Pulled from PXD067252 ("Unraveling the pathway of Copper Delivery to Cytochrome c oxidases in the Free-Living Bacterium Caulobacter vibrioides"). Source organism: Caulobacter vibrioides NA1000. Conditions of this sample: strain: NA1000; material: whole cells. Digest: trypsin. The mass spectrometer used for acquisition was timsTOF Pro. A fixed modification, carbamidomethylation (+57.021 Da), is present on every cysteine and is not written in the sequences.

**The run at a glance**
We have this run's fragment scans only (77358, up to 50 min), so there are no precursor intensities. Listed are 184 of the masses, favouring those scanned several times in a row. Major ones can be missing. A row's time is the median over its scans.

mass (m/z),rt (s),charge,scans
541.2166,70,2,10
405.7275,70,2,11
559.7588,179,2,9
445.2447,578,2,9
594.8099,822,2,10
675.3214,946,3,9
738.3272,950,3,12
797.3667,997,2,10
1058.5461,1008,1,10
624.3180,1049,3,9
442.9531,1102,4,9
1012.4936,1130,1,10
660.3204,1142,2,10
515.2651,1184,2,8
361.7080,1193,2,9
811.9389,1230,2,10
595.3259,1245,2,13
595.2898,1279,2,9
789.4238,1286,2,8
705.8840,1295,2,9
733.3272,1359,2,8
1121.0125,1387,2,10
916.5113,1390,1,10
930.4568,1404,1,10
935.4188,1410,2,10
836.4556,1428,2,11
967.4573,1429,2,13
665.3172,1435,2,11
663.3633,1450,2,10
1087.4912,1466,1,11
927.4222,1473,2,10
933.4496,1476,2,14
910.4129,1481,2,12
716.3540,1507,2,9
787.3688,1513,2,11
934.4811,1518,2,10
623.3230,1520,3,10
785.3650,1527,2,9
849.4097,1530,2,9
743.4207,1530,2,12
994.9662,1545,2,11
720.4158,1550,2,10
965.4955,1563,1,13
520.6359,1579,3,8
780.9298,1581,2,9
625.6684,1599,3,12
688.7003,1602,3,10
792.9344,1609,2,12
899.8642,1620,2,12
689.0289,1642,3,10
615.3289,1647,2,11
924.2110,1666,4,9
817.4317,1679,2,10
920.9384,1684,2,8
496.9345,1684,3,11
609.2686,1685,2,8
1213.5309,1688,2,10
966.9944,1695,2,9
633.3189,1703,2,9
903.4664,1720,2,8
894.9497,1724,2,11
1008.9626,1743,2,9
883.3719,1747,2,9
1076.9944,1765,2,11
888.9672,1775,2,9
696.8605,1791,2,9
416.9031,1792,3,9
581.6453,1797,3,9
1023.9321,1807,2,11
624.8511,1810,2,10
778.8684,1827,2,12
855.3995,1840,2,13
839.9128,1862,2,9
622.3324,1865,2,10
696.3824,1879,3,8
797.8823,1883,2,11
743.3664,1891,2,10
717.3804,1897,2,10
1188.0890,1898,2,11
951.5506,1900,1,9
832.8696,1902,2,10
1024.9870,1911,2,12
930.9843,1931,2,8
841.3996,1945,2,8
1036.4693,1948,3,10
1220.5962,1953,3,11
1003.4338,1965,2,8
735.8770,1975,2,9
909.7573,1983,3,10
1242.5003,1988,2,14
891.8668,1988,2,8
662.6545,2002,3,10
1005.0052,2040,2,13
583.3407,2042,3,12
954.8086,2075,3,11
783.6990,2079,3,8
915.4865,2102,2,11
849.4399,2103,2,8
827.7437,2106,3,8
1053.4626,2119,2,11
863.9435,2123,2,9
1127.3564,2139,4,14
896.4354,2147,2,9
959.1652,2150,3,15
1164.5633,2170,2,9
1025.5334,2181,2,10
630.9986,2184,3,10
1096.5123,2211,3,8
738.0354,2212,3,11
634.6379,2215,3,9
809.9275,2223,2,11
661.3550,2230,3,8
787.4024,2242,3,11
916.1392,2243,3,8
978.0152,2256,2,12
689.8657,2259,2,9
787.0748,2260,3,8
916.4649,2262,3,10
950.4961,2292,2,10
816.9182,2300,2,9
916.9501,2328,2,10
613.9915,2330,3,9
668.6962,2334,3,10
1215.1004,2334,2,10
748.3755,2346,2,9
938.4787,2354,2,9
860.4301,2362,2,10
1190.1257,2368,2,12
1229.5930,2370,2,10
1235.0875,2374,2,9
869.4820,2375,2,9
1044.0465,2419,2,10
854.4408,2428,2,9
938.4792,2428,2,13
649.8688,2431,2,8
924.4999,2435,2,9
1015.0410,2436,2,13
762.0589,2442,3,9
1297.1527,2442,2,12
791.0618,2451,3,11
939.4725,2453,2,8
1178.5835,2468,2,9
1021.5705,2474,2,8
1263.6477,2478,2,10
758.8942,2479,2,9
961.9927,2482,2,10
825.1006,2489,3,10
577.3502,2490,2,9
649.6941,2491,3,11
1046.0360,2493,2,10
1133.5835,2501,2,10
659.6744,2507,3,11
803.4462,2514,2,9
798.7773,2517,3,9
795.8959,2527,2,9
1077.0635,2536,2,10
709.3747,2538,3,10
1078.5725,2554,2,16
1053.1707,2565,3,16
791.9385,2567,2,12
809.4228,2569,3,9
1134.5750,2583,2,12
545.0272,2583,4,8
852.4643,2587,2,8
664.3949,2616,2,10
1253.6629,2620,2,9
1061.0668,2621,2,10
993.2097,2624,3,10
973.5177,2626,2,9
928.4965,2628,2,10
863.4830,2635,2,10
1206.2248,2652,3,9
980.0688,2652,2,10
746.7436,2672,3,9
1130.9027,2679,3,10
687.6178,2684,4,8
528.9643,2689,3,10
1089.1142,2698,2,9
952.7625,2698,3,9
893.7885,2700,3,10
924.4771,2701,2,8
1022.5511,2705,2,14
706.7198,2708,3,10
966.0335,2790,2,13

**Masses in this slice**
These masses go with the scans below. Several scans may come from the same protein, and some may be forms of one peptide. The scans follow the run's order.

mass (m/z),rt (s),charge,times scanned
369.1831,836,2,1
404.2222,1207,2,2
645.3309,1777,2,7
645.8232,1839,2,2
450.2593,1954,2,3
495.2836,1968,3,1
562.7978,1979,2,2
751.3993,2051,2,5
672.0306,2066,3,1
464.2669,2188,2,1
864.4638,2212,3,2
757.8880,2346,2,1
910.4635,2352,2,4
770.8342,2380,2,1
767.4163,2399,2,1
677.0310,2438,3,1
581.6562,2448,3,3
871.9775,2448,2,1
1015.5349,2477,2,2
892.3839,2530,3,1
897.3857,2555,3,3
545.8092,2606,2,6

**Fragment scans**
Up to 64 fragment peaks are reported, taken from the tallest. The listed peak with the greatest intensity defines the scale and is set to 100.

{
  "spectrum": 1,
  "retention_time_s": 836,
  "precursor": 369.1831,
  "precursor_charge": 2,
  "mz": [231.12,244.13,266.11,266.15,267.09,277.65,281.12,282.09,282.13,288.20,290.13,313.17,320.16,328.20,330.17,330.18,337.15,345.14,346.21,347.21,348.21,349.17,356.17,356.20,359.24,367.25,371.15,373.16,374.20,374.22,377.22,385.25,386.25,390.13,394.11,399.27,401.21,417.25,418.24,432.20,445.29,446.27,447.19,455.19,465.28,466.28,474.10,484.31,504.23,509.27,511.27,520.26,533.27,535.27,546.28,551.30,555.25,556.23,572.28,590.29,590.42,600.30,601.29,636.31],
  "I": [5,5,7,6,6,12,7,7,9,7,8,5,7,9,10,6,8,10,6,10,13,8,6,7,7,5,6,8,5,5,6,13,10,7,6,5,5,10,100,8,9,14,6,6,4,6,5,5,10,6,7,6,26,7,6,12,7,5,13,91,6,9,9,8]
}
Putative peptide: FGDATAR 95%
Protein: Protein translocase subunit SecD (secD, A0A0H3C9Q4)
Matched peaks: 347.21 -> y(3)+, 418.24 -> y(4)+, 533.27 -> y(5)+, 590.29 -> y(6)+, 330.17 -> y(3)-NH3+, 401.21 -> y(4)-NH3+, 572.28 -> y(6)-H2O+, 373.16 -> b(4)-H2O+, 244.13 -> int. ATA, 345.14 -> int. GDAT

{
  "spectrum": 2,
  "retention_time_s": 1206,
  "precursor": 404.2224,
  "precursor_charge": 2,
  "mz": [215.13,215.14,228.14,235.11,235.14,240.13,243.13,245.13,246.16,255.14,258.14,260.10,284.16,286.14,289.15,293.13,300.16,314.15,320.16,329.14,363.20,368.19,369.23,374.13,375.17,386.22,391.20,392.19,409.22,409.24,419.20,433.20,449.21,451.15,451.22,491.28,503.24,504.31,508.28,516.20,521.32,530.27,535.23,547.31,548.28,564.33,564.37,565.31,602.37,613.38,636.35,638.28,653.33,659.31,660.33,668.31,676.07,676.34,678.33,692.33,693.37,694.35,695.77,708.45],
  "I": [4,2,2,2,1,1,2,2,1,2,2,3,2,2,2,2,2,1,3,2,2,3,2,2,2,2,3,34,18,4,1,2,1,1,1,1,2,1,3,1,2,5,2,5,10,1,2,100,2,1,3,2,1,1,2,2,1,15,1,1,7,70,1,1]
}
Putative peptide: LEGVYAR 99%
Protein: 30S ribosomal protein S1 (CCNA_03702, A0A0H3CCW5)
Matched peaks: 246.16 -> y(2)+, 409.22 -> y(3)+, 508.28 -> y(4)+, 565.31 -> y(5)+, 694.35 -> y(6)+, 243.13 -> b(2)+, 392.19 -> y(3)-NH3+, 548.28 -> y(5)-NH3+, 676.34 -> y(6)-H2O+, 215.14 -> a(2)+, 235.11 -> int. YA, 286.14 -> int. EGV, 320.16 -> int. GVY, 391.20 -> int. GVYA

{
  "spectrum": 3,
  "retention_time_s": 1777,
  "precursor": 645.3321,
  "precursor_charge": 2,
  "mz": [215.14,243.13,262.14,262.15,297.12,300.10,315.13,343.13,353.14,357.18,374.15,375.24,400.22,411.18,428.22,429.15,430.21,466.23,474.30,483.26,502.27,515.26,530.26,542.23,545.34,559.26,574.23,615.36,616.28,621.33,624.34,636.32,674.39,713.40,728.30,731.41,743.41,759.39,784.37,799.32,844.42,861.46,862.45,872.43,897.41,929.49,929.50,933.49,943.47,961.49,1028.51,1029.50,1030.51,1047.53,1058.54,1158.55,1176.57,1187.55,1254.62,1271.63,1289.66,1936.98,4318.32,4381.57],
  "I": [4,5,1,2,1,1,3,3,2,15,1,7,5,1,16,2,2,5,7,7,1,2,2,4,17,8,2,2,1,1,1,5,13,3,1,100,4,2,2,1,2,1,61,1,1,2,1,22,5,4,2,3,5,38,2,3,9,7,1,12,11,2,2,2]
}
Putative peptide: LENAMGEAVISR 99%
Protein: 30S ribosomal protein S1 (CCNA_03702, A0A0H3CCW5)
Matched peaks: 262.15 -> y(2)+, 375.24 -> y(3)+, 474.30 -> y(4)+, 545.34 -> y(5)+, 674.39 -> y(6)+, 731.41 -> y(7)+, 862.45 -> y(8)+, 933.49 -> y(9)+, 1047.53 -> y(10)+, 1176.57 -> y(11)+, 243.13 -> b(2)+, 357.18 -> b(3)+, 428.22 -> b(4)+, 559.26 -> b(5)+, 616.28 -> b(6)+, 1028.51 -> b(10)+, 713.40 -> y(7)-H2O+, 515.26 -> y(10)-H2O++, 411.18 -> b(4)-NH3+, 542.23 -> b(5)-NH3+, 728.30 -> b(7)-NH3+, 799.32 -> b(8)-NH3+, 215.14 -> a(2)+, 400.22 -> a(4)+, 636.32 -> precursor-H2O++, 1289.66 -> precursor+, 315.13 -> int. ENA, 374.15 -> int. NAMG

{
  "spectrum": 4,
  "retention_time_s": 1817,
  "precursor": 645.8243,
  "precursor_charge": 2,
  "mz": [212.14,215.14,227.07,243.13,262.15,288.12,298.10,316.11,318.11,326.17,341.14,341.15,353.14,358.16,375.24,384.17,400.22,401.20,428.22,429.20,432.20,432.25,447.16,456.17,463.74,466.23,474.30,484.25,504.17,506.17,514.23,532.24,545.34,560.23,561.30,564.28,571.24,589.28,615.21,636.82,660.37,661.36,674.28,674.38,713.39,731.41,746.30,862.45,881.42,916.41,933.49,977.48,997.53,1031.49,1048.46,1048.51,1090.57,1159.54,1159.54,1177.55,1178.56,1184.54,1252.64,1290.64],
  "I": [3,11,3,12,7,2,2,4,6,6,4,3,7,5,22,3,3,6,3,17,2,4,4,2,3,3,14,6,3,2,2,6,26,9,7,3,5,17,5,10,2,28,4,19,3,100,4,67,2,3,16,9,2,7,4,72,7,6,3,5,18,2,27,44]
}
Relative to scan 3, the neutral mass is about 0.98 Da heavier. Recurring here: that scan's y(2)+, y(3)+, y(4)+, y(5)+, y(6)+, y(7)+, y(8)+ and y(9)+. Moved by the same mass: that scan's b(3)+ to 358.16, b(4)+ to 429.20, b(5)+ to 560.23, y(10)+ to 1048.51, y(11)+ to 1177.55.
Putative peptide: LEN(+0.98)AMGEAVISR 99%
Protein: 30S ribosomal protein S1 (CCNA_03702, A0A0H3CCW5)
Matched peaks: 262.15 -> y(2)+, 375.24 -> y(3)+, 474.30 -> y(4)+, 545.34 -> y(5)+, 674.38 -> y(6)+, 731.41 -> y(7)+, 862.45 -> y(8)+, 933.49 -> y(9)+, 1048.51 -> y(10)+, 1177.55 -> y(11)+, 589.28 -> y(11)++, 243.13 -> b(2)+, 358.16 -> b(3)+, 429.20 -> b(4)+, 560.23 -> b(5)+, 746.30 -> b(7)+, 916.41 -> b(9)+, 713.39 -> y(7)-H2O+, 1031.49 -> y(10)-NH3+, 1159.54 -> y(11)-H2O+, 215.14 -> a(2)+, 401.20 -> a(4)+, 532.24 -> a(5)+, 636.82 -> precursor-H2O++, 1290.64 -> precursor+, 316.11 -> int. EN(+0.98)A, 318.11 -> int. N(+0.98)AM, 447.16 -> int. EN(+0.98)AM

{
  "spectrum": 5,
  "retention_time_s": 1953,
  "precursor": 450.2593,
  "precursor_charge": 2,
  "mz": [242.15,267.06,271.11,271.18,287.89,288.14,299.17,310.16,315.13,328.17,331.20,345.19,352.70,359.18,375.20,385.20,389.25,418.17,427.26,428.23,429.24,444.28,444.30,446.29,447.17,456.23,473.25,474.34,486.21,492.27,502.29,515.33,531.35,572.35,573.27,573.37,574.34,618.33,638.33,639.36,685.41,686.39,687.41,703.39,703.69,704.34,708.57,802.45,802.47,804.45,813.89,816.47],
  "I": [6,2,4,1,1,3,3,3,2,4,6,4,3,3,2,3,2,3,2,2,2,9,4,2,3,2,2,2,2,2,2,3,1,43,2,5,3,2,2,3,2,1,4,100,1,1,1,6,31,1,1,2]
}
Putative peptide: PVMGAIVGR 99%
Protein: 30S ribosomal protein S1 (CCNA_03702, A0A0H3CCW5)
Matched peaks: 331.20 -> y(3)+, 444.30 -> y(4)+, 515.33 -> y(5)+, 572.35 -> y(6)+, 703.39 -> y(7)+, 802.47 -> y(8)+, 328.17 -> b(3)+, 385.20 -> b(4)+, 456.23 -> b(5)+, 427.26 -> y(4)-NH3+, 310.16 -> b(3)-H2O+, 288.14 -> int. VMG, 359.18 -> int. VMGA

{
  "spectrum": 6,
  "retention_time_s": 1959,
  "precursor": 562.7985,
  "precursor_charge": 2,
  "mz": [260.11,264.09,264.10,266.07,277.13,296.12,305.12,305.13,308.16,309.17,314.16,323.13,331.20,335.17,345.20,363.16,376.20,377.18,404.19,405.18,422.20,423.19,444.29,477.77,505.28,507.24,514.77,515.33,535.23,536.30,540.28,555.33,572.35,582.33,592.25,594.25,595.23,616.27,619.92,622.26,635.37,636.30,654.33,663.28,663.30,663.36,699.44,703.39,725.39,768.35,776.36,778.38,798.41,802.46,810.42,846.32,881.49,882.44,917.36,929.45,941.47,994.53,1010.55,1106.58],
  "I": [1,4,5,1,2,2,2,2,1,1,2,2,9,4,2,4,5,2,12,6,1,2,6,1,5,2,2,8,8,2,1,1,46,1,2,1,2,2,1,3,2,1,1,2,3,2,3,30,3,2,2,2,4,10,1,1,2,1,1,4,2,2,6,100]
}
Against scan 5, this peptide measures about 225.08 Da heavier. Recurring here: that scan's y(4)+, y(5)+, y(6)+, y(7)+ and y(8)+.
Putative peptide: NE(-18.01)PVMGAIVGR 85%
Protein: 30S ribosomal protein S1 (CCNA_03702, A0A0H3CCW5)
Matched peaks: 444.29 -> y(4)+, 515.33 -> y(5)+, 572.35 -> y(6)+, 703.39 -> y(7)+, 802.46 -> y(8)+, 1010.55 -> y(10)+, 323.13 -> b(3)+, 422.20 -> b(4)+, 555.33 -> y(6)-NH3+, 404.19 -> b(4)-H2O+, 405.18 -> b(4)-NH3+, 535.23 -> b(5)-H2O+, 663.28 -> b(7)-H2O+, 308.16 -> int. E(-18.01)PV

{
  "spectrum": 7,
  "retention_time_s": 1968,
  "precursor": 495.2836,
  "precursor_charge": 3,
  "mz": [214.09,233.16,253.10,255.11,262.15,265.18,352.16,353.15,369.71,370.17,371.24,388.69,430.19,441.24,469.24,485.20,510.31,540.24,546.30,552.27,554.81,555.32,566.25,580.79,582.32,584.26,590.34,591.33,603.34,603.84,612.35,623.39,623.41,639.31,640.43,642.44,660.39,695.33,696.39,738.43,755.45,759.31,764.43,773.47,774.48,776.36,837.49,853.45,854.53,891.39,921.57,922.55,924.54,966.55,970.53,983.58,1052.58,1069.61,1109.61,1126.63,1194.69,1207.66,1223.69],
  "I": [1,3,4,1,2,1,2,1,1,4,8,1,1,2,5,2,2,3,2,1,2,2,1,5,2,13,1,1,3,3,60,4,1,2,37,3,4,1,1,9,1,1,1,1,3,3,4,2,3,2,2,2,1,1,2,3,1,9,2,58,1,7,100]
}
Putative peptide: FLPGSQVDIRPVR 99%
Protein: 30S ribosomal protein S1 (CCNA_03702, A0A0H3CCW5)
Matched peaks: 371.24 -> y(3)+, 640.43 -> y(5)+, 755.45 -> y(6)+, 854.53 -> y(7)+, 1069.61 -> y(9)+, 1126.63 -> y(10)+, 1223.69 -> y(11)+, 612.35 -> y(11)++, 510.31 -> y(4)-NH3+, 623.39 -> y(5)-NH3+, 738.43 -> y(6)-NH3+, 369.71 -> y(6)-NH3++, 837.49 -> y(7)-NH3+, 1052.58 -> y(9)-NH3+, 1109.61 -> y(10)-NH3+, 554.81 -> y(10)-H2O++, 603.34 -> y(11)-H2O++, 603.84 -> y(11)-NH3++, 233.16 -> a(2)+, 370.17 -> int. PGSQ, 469.24 -> int. PGSQV, 555.32 -> y(10)-H2O++ isotope

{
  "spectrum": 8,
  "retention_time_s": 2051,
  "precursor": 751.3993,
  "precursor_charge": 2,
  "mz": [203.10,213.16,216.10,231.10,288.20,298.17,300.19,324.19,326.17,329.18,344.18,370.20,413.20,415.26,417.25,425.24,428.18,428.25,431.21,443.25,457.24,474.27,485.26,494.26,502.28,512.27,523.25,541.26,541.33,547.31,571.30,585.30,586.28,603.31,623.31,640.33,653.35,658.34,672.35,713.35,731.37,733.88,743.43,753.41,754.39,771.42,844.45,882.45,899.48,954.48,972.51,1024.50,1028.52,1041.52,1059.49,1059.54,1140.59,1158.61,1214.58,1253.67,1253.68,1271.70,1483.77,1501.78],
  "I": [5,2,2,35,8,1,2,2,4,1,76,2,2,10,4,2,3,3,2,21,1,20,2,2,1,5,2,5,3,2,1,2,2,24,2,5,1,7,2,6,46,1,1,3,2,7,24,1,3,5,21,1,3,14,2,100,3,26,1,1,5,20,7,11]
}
Putative peptide: TELVSQLQEGEIR 99%
Protein: 30S ribosomal protein S1 (CCNA_03702, A0A0H3CCW5)
Matched peaks: 288.20 -> y(2)+, 417.25 -> y(3)+, 474.27 -> y(4)+, 603.31 -> y(5)+, 731.37 -> y(6)+, 844.45 -> y(7)+, 972.51 -> y(8)+, 1059.54 -> y(9)+, 1158.61 -> y(10)+, 1271.70 -> y(11)+, 231.10 -> b(2)+, 344.18 -> b(3)+, 443.25 -> b(4)+, 658.34 -> b(6)+, 771.42 -> b(7)+, 899.48 -> b(8)+, 1028.52 -> b(9)+, 457.24 -> y(4)-NH3+, 585.30 -> y(5)-H2O+, 586.28 -> y(5)-NH3+, 1140.59 -> y(10)-H2O+, 571.30 -> y(10)-NH3++, 1253.68 -> y(11)-H2O+, 326.17 -> b(3)-H2O+, 425.24 -> b(4)-H2O+, 512.27 -> b(5)-H2O+, 640.33 -> b(6)-H2O+, 753.41 -> b(7)-H2O+, 754.39 -> b(7)-NH3+, 882.45 -> b(8)-NH3+, 203.10 -> a(2)+, 415.26 -> a(4)+, 743.43 -> a(7)+, 1501.78 -> precursor+, 213.16 -> int. LV, 216.10 -> int. SQ, 300.19 -> int. LVS, 329.18 -> int. SQL, 428.25 -> int. LVSQ

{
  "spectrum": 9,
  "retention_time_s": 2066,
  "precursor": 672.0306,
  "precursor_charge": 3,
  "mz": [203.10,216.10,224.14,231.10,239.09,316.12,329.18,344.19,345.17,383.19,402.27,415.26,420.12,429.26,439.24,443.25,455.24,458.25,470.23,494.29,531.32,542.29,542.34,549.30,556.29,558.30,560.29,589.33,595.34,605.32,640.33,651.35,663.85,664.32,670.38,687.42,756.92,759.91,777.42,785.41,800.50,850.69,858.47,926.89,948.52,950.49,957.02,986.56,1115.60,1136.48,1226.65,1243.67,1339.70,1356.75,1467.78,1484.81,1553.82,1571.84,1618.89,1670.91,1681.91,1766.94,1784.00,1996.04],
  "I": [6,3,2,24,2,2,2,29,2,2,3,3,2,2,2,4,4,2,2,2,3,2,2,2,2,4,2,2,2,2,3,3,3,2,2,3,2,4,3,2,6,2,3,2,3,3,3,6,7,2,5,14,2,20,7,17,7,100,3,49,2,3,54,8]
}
Relative to scan 8, this peptide measures about 512.29 Da heavier. The peaks in common include that scan's b(2)+, b(3)+ and b(4)+. Moved by the same mass: that scan's y(2)+ to 800.50 (y(7)+ here), y(4)+ to 986.56 (y(9)+ here), y(5)+ to 1115.60 (y(10)+ here), y(6)+ to 1243.67 (y(11)+ here), y(7)+ to 1356.75 (y(12)+ here).
Putative peptide: TELVSQLQEGEIREGVVK 99%
Protein: 30S ribosomal protein S1 (CCNA_03702, A0A0H3CCW5)
Matched peaks: 402.27 -> y(4)+, 531.32 -> y(5)+, 687.42 -> y(6)+, 800.50 -> y(7)+, 986.56 -> y(9)+, 1115.60 -> y(10)+, 558.30 -> y(10)++, 1243.67 -> y(11)+, 1356.75 -> y(12)+, 1484.81 -> y(13)+, 1571.84 -> y(14)+, 1670.91 -> y(15)+, 1784.00 -> y(16)+, 957.02 -> y(17)++, 231.10 -> b(2)+, 344.19 -> b(3)+, 443.25 -> b(4)+, 670.38 -> y(6)-NH3+, 549.30 -> y(10)-H2O++, 1226.65 -> y(11)-NH3+, 1467.78 -> y(13)-NH3+, 1553.82 -> y(14)-H2O+, 777.42 -> y(14)-H2O++, 948.52 -> y(17)-NH3++, 640.33 -> b(6)-H2O+, 203.10 -> a(2)+, 415.26 -> a(4)+, 216.10 -> int. SQ, 329.18 -> int. SQL

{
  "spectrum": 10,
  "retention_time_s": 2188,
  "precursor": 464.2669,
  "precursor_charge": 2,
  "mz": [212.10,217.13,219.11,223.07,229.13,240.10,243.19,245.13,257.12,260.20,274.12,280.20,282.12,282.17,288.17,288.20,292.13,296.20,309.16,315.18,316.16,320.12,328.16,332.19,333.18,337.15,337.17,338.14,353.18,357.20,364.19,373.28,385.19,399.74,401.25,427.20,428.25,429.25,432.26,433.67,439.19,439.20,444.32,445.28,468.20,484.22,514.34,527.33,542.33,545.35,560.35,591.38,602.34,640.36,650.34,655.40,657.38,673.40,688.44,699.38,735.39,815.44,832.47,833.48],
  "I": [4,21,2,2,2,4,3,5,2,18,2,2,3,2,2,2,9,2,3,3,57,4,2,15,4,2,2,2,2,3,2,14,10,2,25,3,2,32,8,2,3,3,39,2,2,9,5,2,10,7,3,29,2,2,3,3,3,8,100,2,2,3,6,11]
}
Putative peptide: (-18.01)-EQPFAILK 55%
Protein: 30S ribosomal protein S1 (CCNA_03702, A0A0H3CCW5), if the peptide is right
Matched peaks: 260.20 -> y(2)+, 373.28 -> y(3)+, 444.32 -> y(4)+, 591.38 -> y(5)+, 296.20 -> y(5)++, 688.44 -> y(6)+, 240.10 -> b(2)+, 337.15 -> b(3)+, 484.22 -> b(4)+, 223.07 -> b(2)-NH3+, 320.12 -> b(3)-NH3+, 650.34 -> b(6)-H2O+, 212.10 -> a(2)+, 309.16 -> a(3)+, 219.11 -> int. FA, 316.16 -> int. PFA, 429.25 -> int. PFAI, 542.33 -> int. PFAIL

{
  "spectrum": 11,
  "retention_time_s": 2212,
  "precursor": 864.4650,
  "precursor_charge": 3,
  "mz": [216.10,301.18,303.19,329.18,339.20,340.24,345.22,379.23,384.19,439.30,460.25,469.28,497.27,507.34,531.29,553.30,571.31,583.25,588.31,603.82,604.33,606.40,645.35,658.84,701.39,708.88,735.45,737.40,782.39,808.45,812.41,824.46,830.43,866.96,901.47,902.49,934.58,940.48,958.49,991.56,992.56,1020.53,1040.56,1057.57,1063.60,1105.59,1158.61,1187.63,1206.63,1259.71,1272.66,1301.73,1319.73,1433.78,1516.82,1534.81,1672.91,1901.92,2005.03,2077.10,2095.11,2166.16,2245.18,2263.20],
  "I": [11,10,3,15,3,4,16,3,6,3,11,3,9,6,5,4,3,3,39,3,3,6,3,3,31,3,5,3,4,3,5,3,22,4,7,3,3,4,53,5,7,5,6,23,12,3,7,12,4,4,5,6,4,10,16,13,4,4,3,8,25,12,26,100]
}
Putative peptide: SGALPAPLKVEQQNTVGAELGADAVR 99%
Protein: Protein translocase subunit SecD (secD, A0A0H3C9Q4)
Matched peaks: 345.22 -> y(3)+, 460.25 -> y(4)+, 531.29 -> y(5)+, 588.31 -> y(6)+, 701.39 -> y(7)+, 830.43 -> y(8)+, 901.47 -> y(9)+, 958.49 -> y(10)+, 1057.57 -> y(11)+, 1158.61 -> y(12)+, 1272.66 -> y(13)+, 2095.11 -> y(20)+, 2166.16 -> y(21)+, 2263.20 -> y(22)+, 216.10 -> b(3)+, 329.18 -> b(4)+, 497.27 -> b(6)+, 934.58 -> b(10)+, 1063.60 -> b(11)+, 1319.73 -> b(13)+, 1433.78 -> b(14)+, 1534.81 -> b(15)+, 812.41 -> y(8)-H2O+, 940.48 -> y(10)-H2O+, 571.31 -> y(12)-NH3++, 2077.10 -> y(20)-H2O+, 2245.18 -> y(22)-H2O+, 1301.73 -> b(13)-H2O+, 708.88 -> b(14)-NH3++, 1516.82 -> b(15)-H2O+, 808.45 -> b(16)-H2O++, 1672.91 -> b(17)-H2O+, 469.28 -> a(6)+, 339.20 -> int. GALP, 606.40 -> int. PAPLKV

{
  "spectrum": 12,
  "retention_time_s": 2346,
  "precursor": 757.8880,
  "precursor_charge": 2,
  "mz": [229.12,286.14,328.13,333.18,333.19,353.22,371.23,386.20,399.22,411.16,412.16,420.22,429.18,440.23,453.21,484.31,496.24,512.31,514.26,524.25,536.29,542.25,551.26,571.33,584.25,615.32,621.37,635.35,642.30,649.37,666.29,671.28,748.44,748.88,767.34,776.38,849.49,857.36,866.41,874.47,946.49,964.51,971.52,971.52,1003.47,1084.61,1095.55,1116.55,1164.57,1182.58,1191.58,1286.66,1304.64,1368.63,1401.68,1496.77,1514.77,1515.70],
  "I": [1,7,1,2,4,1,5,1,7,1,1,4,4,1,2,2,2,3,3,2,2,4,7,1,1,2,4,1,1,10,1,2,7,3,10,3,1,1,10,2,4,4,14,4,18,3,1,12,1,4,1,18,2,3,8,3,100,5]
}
Putative peptide: IDGLLHVTDMSWK 99%
Protein: 30S ribosomal protein S1 (CCNA_03702, A0A0H3CCW5)
Matched peaks: 333.19 -> y(2)+, 420.22 -> y(3)+, 551.26 -> y(4)+, 666.29 -> y(5)+, 767.34 -> y(6)+, 866.41 -> y(7)+, 1003.47 -> y(8)+, 1116.55 -> y(9)+, 615.32 -> y(10)++, 1286.66 -> y(11)+, 1401.68 -> y(12)+, 229.12 -> b(2)+, 286.14 -> b(3)+, 399.22 -> b(4)+, 512.31 -> b(5)+, 649.37 -> b(6)+, 748.44 -> b(7)+, 964.51 -> b(9)+, 1095.55 -> b(10)+, 1182.58 -> b(11)+, 1164.57 -> b(11)-H2O+, 371.23 -> a(4)+, 484.31 -> a(5)+, 621.37 -> a(6)+, 748.88 -> precursor-H2O++, 1514.77 -> precursor+, 453.21 -> int. HVTD

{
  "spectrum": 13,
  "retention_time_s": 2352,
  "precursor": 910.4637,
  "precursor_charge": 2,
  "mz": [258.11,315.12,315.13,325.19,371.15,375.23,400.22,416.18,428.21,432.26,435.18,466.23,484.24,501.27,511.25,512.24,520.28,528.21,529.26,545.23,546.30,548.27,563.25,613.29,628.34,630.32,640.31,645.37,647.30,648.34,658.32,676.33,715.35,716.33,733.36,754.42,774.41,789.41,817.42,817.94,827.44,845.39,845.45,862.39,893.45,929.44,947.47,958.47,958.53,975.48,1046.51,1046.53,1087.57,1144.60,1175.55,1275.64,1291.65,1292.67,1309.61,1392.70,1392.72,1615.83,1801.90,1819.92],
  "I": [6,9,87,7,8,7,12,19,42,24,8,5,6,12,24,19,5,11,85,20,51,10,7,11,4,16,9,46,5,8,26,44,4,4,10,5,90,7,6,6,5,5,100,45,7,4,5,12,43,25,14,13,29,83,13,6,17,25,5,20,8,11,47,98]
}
Putative peptide: GEQITFGELAEVNGTVR 99%
Protein: Protein translocase subunit SecD (secD, A0A0H3C9Q4)
Matched peaks: 375.23 -> y(3)+, 432.26 -> y(4)+, 546.30 -> y(5)+, 645.37 -> y(6)+, 774.41 -> y(7)+, 845.45 -> y(8)+, 958.53 -> y(9)+, 1087.57 -> y(10)+, 1144.60 -> y(11)+, 1291.65 -> y(12)+, 1392.72 -> y(13)+, 315.13 -> b(3)+, 428.21 -> b(4)+, 529.26 -> b(5)+, 676.33 -> b(6)+, 733.36 -> b(7)+, 862.39 -> b(8)+, 975.48 -> b(9)+, 1046.51 -> b(10)+, 1175.55 -> b(11)+, 628.34 -> y(6)-NH3+, 827.44 -> y(8)-H2O+, 1615.83 -> y(15)-H2O+, 511.25 -> b(5)-H2O+, 658.32 -> b(6)-H2O+, 716.33 -> b(7)-NH3+, 400.22 -> a(4)+, 501.27 -> a(5)+, 648.34 -> a(6)+, 1819.92 -> precursor+, 258.11 -> int. EQ

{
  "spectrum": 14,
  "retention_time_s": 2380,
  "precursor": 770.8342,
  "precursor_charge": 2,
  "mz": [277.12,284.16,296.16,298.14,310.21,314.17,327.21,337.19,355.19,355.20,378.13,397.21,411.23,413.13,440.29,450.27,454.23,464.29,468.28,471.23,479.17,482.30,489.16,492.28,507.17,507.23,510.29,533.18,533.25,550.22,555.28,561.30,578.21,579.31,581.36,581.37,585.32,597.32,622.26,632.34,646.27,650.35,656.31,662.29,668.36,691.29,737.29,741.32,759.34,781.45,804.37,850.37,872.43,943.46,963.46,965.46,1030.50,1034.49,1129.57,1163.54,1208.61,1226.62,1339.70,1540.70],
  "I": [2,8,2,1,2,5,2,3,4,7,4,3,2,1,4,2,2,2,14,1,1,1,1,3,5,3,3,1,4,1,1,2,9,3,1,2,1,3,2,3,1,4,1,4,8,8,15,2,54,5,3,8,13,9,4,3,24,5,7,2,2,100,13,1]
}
Putative peptide: DDFEALLN(+0.98)DSMGGR 99%
Protein: 30S ribosomal protein S1 (CCNA_03702, A0A0H3CCW5)
Matched peaks: 507.23 -> y(5)+, 622.26 -> y(6)+, 737.29 -> y(7)+, 850.37 -> y(8)+, 963.46 -> y(9)+, 1034.49 -> y(10)+, 1163.54 -> y(11)+, 378.13 -> b(3)+, 507.17 -> b(4)+, 578.21 -> b(5)+, 691.29 -> b(6)+, 804.37 -> b(7)+, 489.16 -> b(4)-H2O+, 479.17 -> a(4)+, 550.22 -> a(5)+

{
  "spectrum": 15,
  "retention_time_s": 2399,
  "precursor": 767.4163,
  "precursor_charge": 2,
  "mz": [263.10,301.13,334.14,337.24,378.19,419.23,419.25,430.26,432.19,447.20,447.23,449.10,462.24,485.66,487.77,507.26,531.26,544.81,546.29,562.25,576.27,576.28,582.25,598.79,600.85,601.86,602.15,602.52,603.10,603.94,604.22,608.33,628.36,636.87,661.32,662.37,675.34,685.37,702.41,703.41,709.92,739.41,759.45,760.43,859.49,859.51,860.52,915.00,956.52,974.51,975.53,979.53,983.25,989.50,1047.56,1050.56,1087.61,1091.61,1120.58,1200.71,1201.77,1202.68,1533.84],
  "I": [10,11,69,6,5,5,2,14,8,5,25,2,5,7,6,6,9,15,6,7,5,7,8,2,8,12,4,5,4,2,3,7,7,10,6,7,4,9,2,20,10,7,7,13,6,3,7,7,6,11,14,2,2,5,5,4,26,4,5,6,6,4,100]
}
Putative peptide: DFAIIDVGLKTEGR 99%
Protein: 30S ribosomal protein S1 (CCNA_03702, A0A0H3CCW5)
Matched peaks: 462.24 -> y(4)+, 703.41 -> y(6)+, 760.43 -> y(7)+, 859.51 -> y(8)+, 430.26 -> y(8)++, 974.51 -> y(9)+, 487.77 -> y(9)++, 1087.61 -> y(10)+, 1200.71 -> y(11)+, 600.85 -> y(11)++, 709.92 -> y(13)++, 263.10 -> b(2)+, 334.14 -> b(3)+, 447.23 -> b(4)+, 675.34 -> b(6)+, 956.52 -> y(9)-H2O+, 419.23 -> a(4)+, 1533.84 -> precursor+

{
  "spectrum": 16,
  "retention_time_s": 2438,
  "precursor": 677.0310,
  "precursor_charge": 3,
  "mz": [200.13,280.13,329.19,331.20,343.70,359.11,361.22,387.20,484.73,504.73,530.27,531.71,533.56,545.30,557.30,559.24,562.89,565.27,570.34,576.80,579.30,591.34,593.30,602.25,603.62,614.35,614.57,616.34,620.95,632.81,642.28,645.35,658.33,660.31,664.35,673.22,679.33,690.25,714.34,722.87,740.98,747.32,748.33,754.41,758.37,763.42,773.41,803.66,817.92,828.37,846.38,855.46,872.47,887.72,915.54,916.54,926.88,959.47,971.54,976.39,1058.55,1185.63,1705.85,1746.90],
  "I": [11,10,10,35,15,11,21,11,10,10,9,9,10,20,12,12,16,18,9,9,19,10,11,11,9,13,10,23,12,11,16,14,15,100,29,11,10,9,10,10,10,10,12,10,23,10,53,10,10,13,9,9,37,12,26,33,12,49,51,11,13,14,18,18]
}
Putative peptide: IVSTSQEVDVVVLDVDPSK 99%
Protein: 30S ribosomal protein S1 (CCNA_03702, A0A0H3CCW5)
Matched peaks: 331.20 -> y(3)+, 545.30 -> y(5)+, 660.31 -> y(6)+, 773.41 -> y(7)+, 387.20 -> y(7)++, 872.47 -> y(8)+, 971.54 -> y(9)+, 1185.63 -> y(11)+, 616.34 -> b(6)+, 959.47 -> b(9)+, 1058.55 -> b(10)+, 855.46 -> y(8)-NH3+

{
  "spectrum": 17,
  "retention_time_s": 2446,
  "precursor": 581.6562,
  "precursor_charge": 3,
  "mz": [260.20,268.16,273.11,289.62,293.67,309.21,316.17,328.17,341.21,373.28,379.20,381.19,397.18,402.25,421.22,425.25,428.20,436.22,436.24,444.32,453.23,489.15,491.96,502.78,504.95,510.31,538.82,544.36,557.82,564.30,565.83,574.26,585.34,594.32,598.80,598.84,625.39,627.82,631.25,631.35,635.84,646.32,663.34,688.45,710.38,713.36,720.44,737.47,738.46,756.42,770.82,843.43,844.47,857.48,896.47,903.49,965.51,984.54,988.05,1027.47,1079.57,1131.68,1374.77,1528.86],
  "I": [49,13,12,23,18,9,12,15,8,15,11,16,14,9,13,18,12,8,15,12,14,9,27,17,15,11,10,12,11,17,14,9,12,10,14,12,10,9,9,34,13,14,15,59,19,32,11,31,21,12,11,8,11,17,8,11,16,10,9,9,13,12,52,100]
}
Putative peptide: DVGPLMGKEQPFAILK 99%
Protein: 30S ribosomal protein S1 (CCNA_03702, A0A0H3CCW5)
Matched peaks: 260.20 -> y(2)+, 373.28 -> y(3)+, 444.32 -> y(4)+, 688.45 -> y(6)+, 565.83 -> y(10)++, 631.35 -> y(11)++, 1374.77 -> y(12)+, 1528.86 -> y(14)+, 756.42 -> y(14)-NH3++, 316.17 -> int. PFA

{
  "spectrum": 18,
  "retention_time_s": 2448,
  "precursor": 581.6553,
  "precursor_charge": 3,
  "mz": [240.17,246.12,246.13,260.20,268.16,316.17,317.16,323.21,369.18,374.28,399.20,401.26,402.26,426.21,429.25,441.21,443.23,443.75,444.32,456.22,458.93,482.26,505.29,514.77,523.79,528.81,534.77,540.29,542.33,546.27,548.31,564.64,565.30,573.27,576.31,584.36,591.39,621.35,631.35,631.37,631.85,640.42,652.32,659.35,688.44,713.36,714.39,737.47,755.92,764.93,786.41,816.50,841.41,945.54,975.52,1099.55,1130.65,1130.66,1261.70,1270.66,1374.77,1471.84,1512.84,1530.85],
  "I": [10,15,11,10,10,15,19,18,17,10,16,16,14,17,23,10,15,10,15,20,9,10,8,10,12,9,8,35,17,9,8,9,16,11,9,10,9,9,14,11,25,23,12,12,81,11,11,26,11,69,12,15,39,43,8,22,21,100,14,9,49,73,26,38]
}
Same precursor as scan 17 and at about the same time. The peaks in common include scan 17's y(2)+, y(4)+, y(6)+, y(11)++ and y(12)+.
Putative peptide: DVGPLMGKEQPFAILK 99%
Protein: 30S ribosomal protein S1 (CCNA_03702, A0A0H3CCW5)
Matched peaks: 260.20 -> y(2)+, 444.32 -> y(4)+, 591.39 -> y(5)+, 688.44 -> y(6)+, 816.50 -> y(7)+, 945.54 -> y(8)+, 1130.66 -> y(10)+, 1261.70 -> y(11)+, 631.35 -> y(11)++, 1374.77 -> y(12)+, 1471.84 -> y(13)+, 764.93 -> y(14)++, 369.18 -> b(4)+, 482.26 -> b(5)+, 528.81 -> y(9)-NH3++, 755.92 -> y(14)-H2O++, 652.32 -> b(7)-H2O+, 268.16 -> int. GPL, 316.17 -> int. PFA, 317.16 -> int. MGK, 399.20 -> int. GPLM, 443.23 -> int. GKEQ, 542.33 -> int. PFAIL

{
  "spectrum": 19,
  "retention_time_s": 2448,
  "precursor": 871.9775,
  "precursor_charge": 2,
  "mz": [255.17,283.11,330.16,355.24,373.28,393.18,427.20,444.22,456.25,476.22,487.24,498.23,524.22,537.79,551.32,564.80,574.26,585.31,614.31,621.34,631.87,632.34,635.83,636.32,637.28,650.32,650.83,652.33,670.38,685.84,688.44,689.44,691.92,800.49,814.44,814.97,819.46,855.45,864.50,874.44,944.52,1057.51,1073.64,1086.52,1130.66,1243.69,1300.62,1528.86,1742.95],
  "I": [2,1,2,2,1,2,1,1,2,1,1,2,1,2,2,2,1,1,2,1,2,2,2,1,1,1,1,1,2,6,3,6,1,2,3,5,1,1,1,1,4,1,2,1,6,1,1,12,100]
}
The same neutral mass as scan 17, in a different charge state and at about the same time. The peaks in common include scan 17's y(3)+, y(6)+ and y(14)+.
Putative peptide: DVGPLMGKEQPFAILK 90%
Protein: 30S ribosomal protein S1 (CCNA_03702, A0A0H3CCW5)
Matched peaks: 373.28 -> y(3)+, 688.44 -> y(6)+, 1073.64 -> y(9)+, 1130.66 -> y(10)+, 1528.86 -> y(14)+, 650.32 -> b(12)++, 685.84 -> b(13)++, 1243.69 -> y(11)-H2O+, 1742.95 -> precursor+

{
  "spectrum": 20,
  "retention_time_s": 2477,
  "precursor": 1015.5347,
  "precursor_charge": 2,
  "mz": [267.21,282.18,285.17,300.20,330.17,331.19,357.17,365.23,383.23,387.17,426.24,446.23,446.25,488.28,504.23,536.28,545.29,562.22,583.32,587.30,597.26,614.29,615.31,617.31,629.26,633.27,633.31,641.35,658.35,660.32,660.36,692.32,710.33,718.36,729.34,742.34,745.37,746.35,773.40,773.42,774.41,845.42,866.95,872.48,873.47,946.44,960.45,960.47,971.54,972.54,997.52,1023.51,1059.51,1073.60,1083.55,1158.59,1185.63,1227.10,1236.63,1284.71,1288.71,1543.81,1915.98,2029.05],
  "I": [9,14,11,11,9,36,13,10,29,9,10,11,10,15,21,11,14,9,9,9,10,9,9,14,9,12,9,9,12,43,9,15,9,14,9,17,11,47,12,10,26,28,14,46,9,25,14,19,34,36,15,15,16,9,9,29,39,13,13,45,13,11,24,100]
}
Relative to scan 16, the neutral mass is about 0.98 Da heavier. Shared peaks include that scan's y(3)+, y(5)+, y(6)+, y(7)+, y(8)+, y(9)+ and y(11)+. Shifted by that mass: scan 16's b(6)+ to 617.31, b(9)+ to 960.45.
Putative peptide: IVSTSQ(+0.98)EVDVVVLDVDPSK 95%
Protein: 30S ribosomal protein S1 (CCNA_03702, A0A0H3CCW5)
Matched peaks: 331.19 -> y(3)+, 446.23 -> y(4)+, 545.29 -> y(5)+, 660.32 -> y(6)+, 773.40 -> y(7)+, 872.48 -> y(8)+, 971.54 -> y(9)+, 1185.63 -> y(11)+, 1284.71 -> y(12)+, 488.28 -> b(5)+, 617.31 -> b(6)+, 746.35 -> b(7)+, 845.42 -> b(8)+, 960.45 -> b(9)+, 1059.51 -> b(10)+, 1158.59 -> b(11)+, 282.18 -> b(3)-H2O+, 383.23 -> b(4)-H2O+, 729.34 -> b(7)-NH3+, 718.36 -> a(7)+, 972.54 -> y(9)+ isotope

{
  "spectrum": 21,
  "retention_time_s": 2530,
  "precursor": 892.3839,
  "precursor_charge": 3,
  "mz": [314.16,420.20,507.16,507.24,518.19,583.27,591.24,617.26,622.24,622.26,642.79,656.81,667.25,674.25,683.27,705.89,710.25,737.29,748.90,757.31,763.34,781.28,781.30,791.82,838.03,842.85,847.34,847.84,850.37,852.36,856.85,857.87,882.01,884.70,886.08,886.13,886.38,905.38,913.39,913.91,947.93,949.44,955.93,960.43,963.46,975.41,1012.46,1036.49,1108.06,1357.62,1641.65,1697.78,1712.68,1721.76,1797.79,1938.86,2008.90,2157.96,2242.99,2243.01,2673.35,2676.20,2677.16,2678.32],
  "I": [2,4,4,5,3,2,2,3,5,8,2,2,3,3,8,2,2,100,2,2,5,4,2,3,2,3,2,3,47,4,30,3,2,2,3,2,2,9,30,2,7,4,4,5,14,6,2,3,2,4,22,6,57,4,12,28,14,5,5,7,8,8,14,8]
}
Compared with scan 14, the neutral mass is about 1134.48 Da heavier. Shared peaks include that scan's y(5)+, y(6)+, y(7)+, y(8)+ and y(9)+. Moved by the same mass: that scan's b(4)+ to 1641.65 (b(14)+ here), b(5)+ to 1712.68 (b(15)+ here), b(7)+ to 1938.86 (b(17)+ here).
Putative peptide: ADDMSFNPTRDDFEALLN(+0.98)DSMGGR 99%
Protein: 30S ribosomal protein S1 (CCNA_03702, A0A0H3CCW5)
Matched peaks: 420.20 -> y(4)+, 507.24 -> y(5)+, 622.26 -> y(6)+, 737.29 -> y(7)+, 850.37 -> y(8)+, 963.46 -> y(9)+, 1797.79 -> y(16)+, 947.93 -> y(17)++, 2008.90 -> y(18)+, 2243.01 -> y(20)+, 667.25 -> b(6)+, 781.28 -> b(7)+, 683.27 -> b(12)++, 1641.65 -> b(14)+, 1712.68 -> b(15)+, 856.85 -> b(15)++, 913.39 -> b(16)++, 1938.86 -> b(17)+, 847.84 -> b(15)-H2O++, 886.38 -> precursor-H2O+++

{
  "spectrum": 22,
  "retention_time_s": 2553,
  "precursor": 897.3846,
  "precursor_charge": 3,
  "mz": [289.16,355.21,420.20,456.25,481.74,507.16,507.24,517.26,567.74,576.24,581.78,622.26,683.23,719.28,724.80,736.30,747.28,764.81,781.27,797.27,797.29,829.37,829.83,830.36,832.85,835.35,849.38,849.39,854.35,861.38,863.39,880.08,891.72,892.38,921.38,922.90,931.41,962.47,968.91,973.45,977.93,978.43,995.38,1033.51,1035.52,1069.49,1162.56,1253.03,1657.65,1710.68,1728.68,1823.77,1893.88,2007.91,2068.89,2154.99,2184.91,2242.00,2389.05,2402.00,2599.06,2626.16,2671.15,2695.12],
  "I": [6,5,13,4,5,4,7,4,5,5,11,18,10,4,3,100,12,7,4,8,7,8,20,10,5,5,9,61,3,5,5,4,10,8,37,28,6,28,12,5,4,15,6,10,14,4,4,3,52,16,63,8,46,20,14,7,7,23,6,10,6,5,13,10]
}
Compared with scan 21, this peptide measures about 15.00 Da heavier. Recurring here: that scan's y(4)+, y(5)+ and y(6)+.
Putative peptide: ADDM(+15.99)SFNPTRDDFEALLNDSMGGR 99%
Protein: 30S ribosomal protein S1 (CCNA_03702, A0A0H3CCW5)
Matched peaks: 289.16 -> y(3)+, 420.20 -> y(4)+, 507.24 -> y(5)+, 622.26 -> y(6)+, 736.30 -> y(7)+, 849.39 -> y(8)+, 962.47 -> y(9)+, 481.74 -> y(9)++, 1033.51 -> y(10)+, 517.26 -> y(10)++, 1162.56 -> y(11)+, 581.78 -> y(11)++, 1893.88 -> y(17)+, 2007.91 -> y(18)+, 2154.99 -> y(19)+, 2242.00 -> y(20)+, 2389.05 -> y(21)+, 683.23 -> b(6)+, 797.27 -> b(7)+, 995.38 -> b(9)+, 576.24 -> b(10)++, 764.81 -> b(13)++, 1657.65 -> b(14)+, 1728.68 -> b(15)+, 921.38 -> b(16)++, 977.93 -> b(17)++, 2068.89 -> b(18)+, 2402.00 -> b(21)+, 719.28 -> y(7)-NH3+, 1069.49 -> y(19)-NH3++, 567.74 -> b(10)-NH3++, 1710.68 -> b(15)-H2O+, 1823.77 -> b(16)-H2O+, 968.91 -> b(17)-H2O++, 891.72 -> precursor-NH3+++, 355.21 -> int. PTR, 456.25 -> int. LLND

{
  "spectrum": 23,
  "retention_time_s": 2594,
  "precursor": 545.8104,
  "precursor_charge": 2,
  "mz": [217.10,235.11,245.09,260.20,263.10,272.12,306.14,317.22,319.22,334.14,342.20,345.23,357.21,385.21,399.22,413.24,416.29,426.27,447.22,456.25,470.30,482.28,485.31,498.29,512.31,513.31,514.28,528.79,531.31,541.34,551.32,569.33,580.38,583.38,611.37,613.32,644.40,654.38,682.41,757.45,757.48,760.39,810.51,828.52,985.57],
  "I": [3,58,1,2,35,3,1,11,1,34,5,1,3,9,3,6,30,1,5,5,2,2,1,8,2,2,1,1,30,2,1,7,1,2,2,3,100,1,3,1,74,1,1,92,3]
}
Compared with scan 15, the neutral mass is about 443.21 Da lighter. The peaks in common include that scan's b(2)+, b(3)+ and b(4)+. Shifted by that mass: that scan's y(6)+ to 260.20 (y(2)+ here), y(7)+ to 317.22 (y(3)+ here), y(8)+ to 416.29 (y(4)+ here), y(9)+ to 531.31 (y(5)+ here), y(10)+ to 644.40 (y(6)+ here).
Putative peptide: DFAIIDVGLK 99%
Protein: 30S ribosomal protein S1 (CCNA_03702, A0A0H3CCW5)
Matched peaks: 260.20 -> y(2)+, 317.22 -> y(3)+, 416.29 -> y(4)+, 531.31 -> y(5)+, 644.40 -> y(6)+, 757.48 -> y(7)+, 828.52 -> y(8)+, 263.10 -> b(2)+, 334.14 -> b(3)+, 447.22 -> b(4)+, 513.31 -> y(5)-H2O+, 514.28 -> y(5)-NH3+, 810.51 -> y(8)-H2O+, 245.09 -> b(2)-H2O+, 235.11 -> a(2)+, 306.14 -> a(3)+, 272.12 -> int. DVG, 342.20 -> int. IID, 385.21 -> int. IDVG, 413.24 -> int. AIID

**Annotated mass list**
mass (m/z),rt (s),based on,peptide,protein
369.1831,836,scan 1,FGDATAR,secD
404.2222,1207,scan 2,LEGVYAR,30S ribosomal protein S1 (A0A0H3CCW5)
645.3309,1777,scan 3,LENAMGEAVISR,30S ribosomal protein S1 (A0A0H3CCW5)
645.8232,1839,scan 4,LEN(+0.98)AMGEAVISR,30S ribosomal protein S1 (A0A0H3CCW5)
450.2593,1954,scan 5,PVMGAIVGR,30S ribosomal protein S1 (A0A0H3CCW5)
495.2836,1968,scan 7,FLPGSQVDIRPVR,30S ribosomal protein S1 (A0A0H3CCW5)
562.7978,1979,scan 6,NE(-18.01)PVMGAIVGR,30S ribosomal protein S1 (A0A0H3CCW5)
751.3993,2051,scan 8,TELVSQLQEGEIR,30S ribosomal protein S1 (A0A0H3CCW5)
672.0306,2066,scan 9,TELVSQLQEGEIREGVVK,30S ribosomal protein S1 (A0A0H3CCW5)
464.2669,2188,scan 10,(-18.01)-EQPFAILK (uncertain),"30S ribosomal protein S1 (A0A0H3CCW5), if the peptide is right"
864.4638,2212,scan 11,SGALPAPLKVEQQNTVGAELGADAVR,secD
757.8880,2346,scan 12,IDGLLHVTDMSWK,30S ribosomal protein S1 (A0A0H3CCW5)
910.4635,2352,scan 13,GEQITFGELAEVNGTVR,secD
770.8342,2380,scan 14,DDFEALLN(+0.98)DSMGGR,30S ribosomal protein S1 (A0A0H3CCW5)
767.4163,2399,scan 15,DFAIIDVGLKTEGR,30S ribosomal protein S1 (A0A0H3CCW5)
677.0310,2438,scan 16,IVSTSQEVDVVVLDVDPSK,30S ribosomal protein S1 (A0A0H3CCW5)
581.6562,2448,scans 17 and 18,DVGPLMGKEQPFAILK,30S ribosomal protein S1 (A0A0H3CCW5)
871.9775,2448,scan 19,DVGPLMGKEQPFAILK,30S ribosomal protein S1 (A0A0H3CCW5)
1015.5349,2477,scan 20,IVSTSQ(+0.98)EVDVVVLDVDPSK,30S ribosomal protein S1 (A0A0H3CCW5)
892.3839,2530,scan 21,ADDMSFNPTRDDFEALLN(+0.98)DSMGGR,30S ribosomal protein S1 (A0A0H3CCW5)
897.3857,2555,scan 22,ADDM(+15.99)SFNPTRDDFEALLNDSMGGR,30S ribosomal protein S1 (A0A0H3CCW5)
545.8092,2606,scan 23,DFAIIDVGLK,30S ribosomal protein S1 (A0A0H3CCW5)

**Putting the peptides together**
- Scans 1, 11 and 13: 3 peptides of Protein translocase subunit SecD (secD, A0A0H3C9Q4). These scans cover residues 84-100, 288-294 and 343-368 of its 532 residues.
- Scans 2, 3, 4, 5, 6, 7, 8, 9, 12, 14, 15, 16, 17, 18, 19, 20, 21, 22 and 23: 14 peptides of 30S ribosomal protein S1 (CCNA_03702, A0A0H3CCW5). These scans cover residues 2-25, 43-56, 85-96, 108-125, 140-168, 193-210, 224-236 and 331-349 of its 569 residues. Scan 10 may belong here too.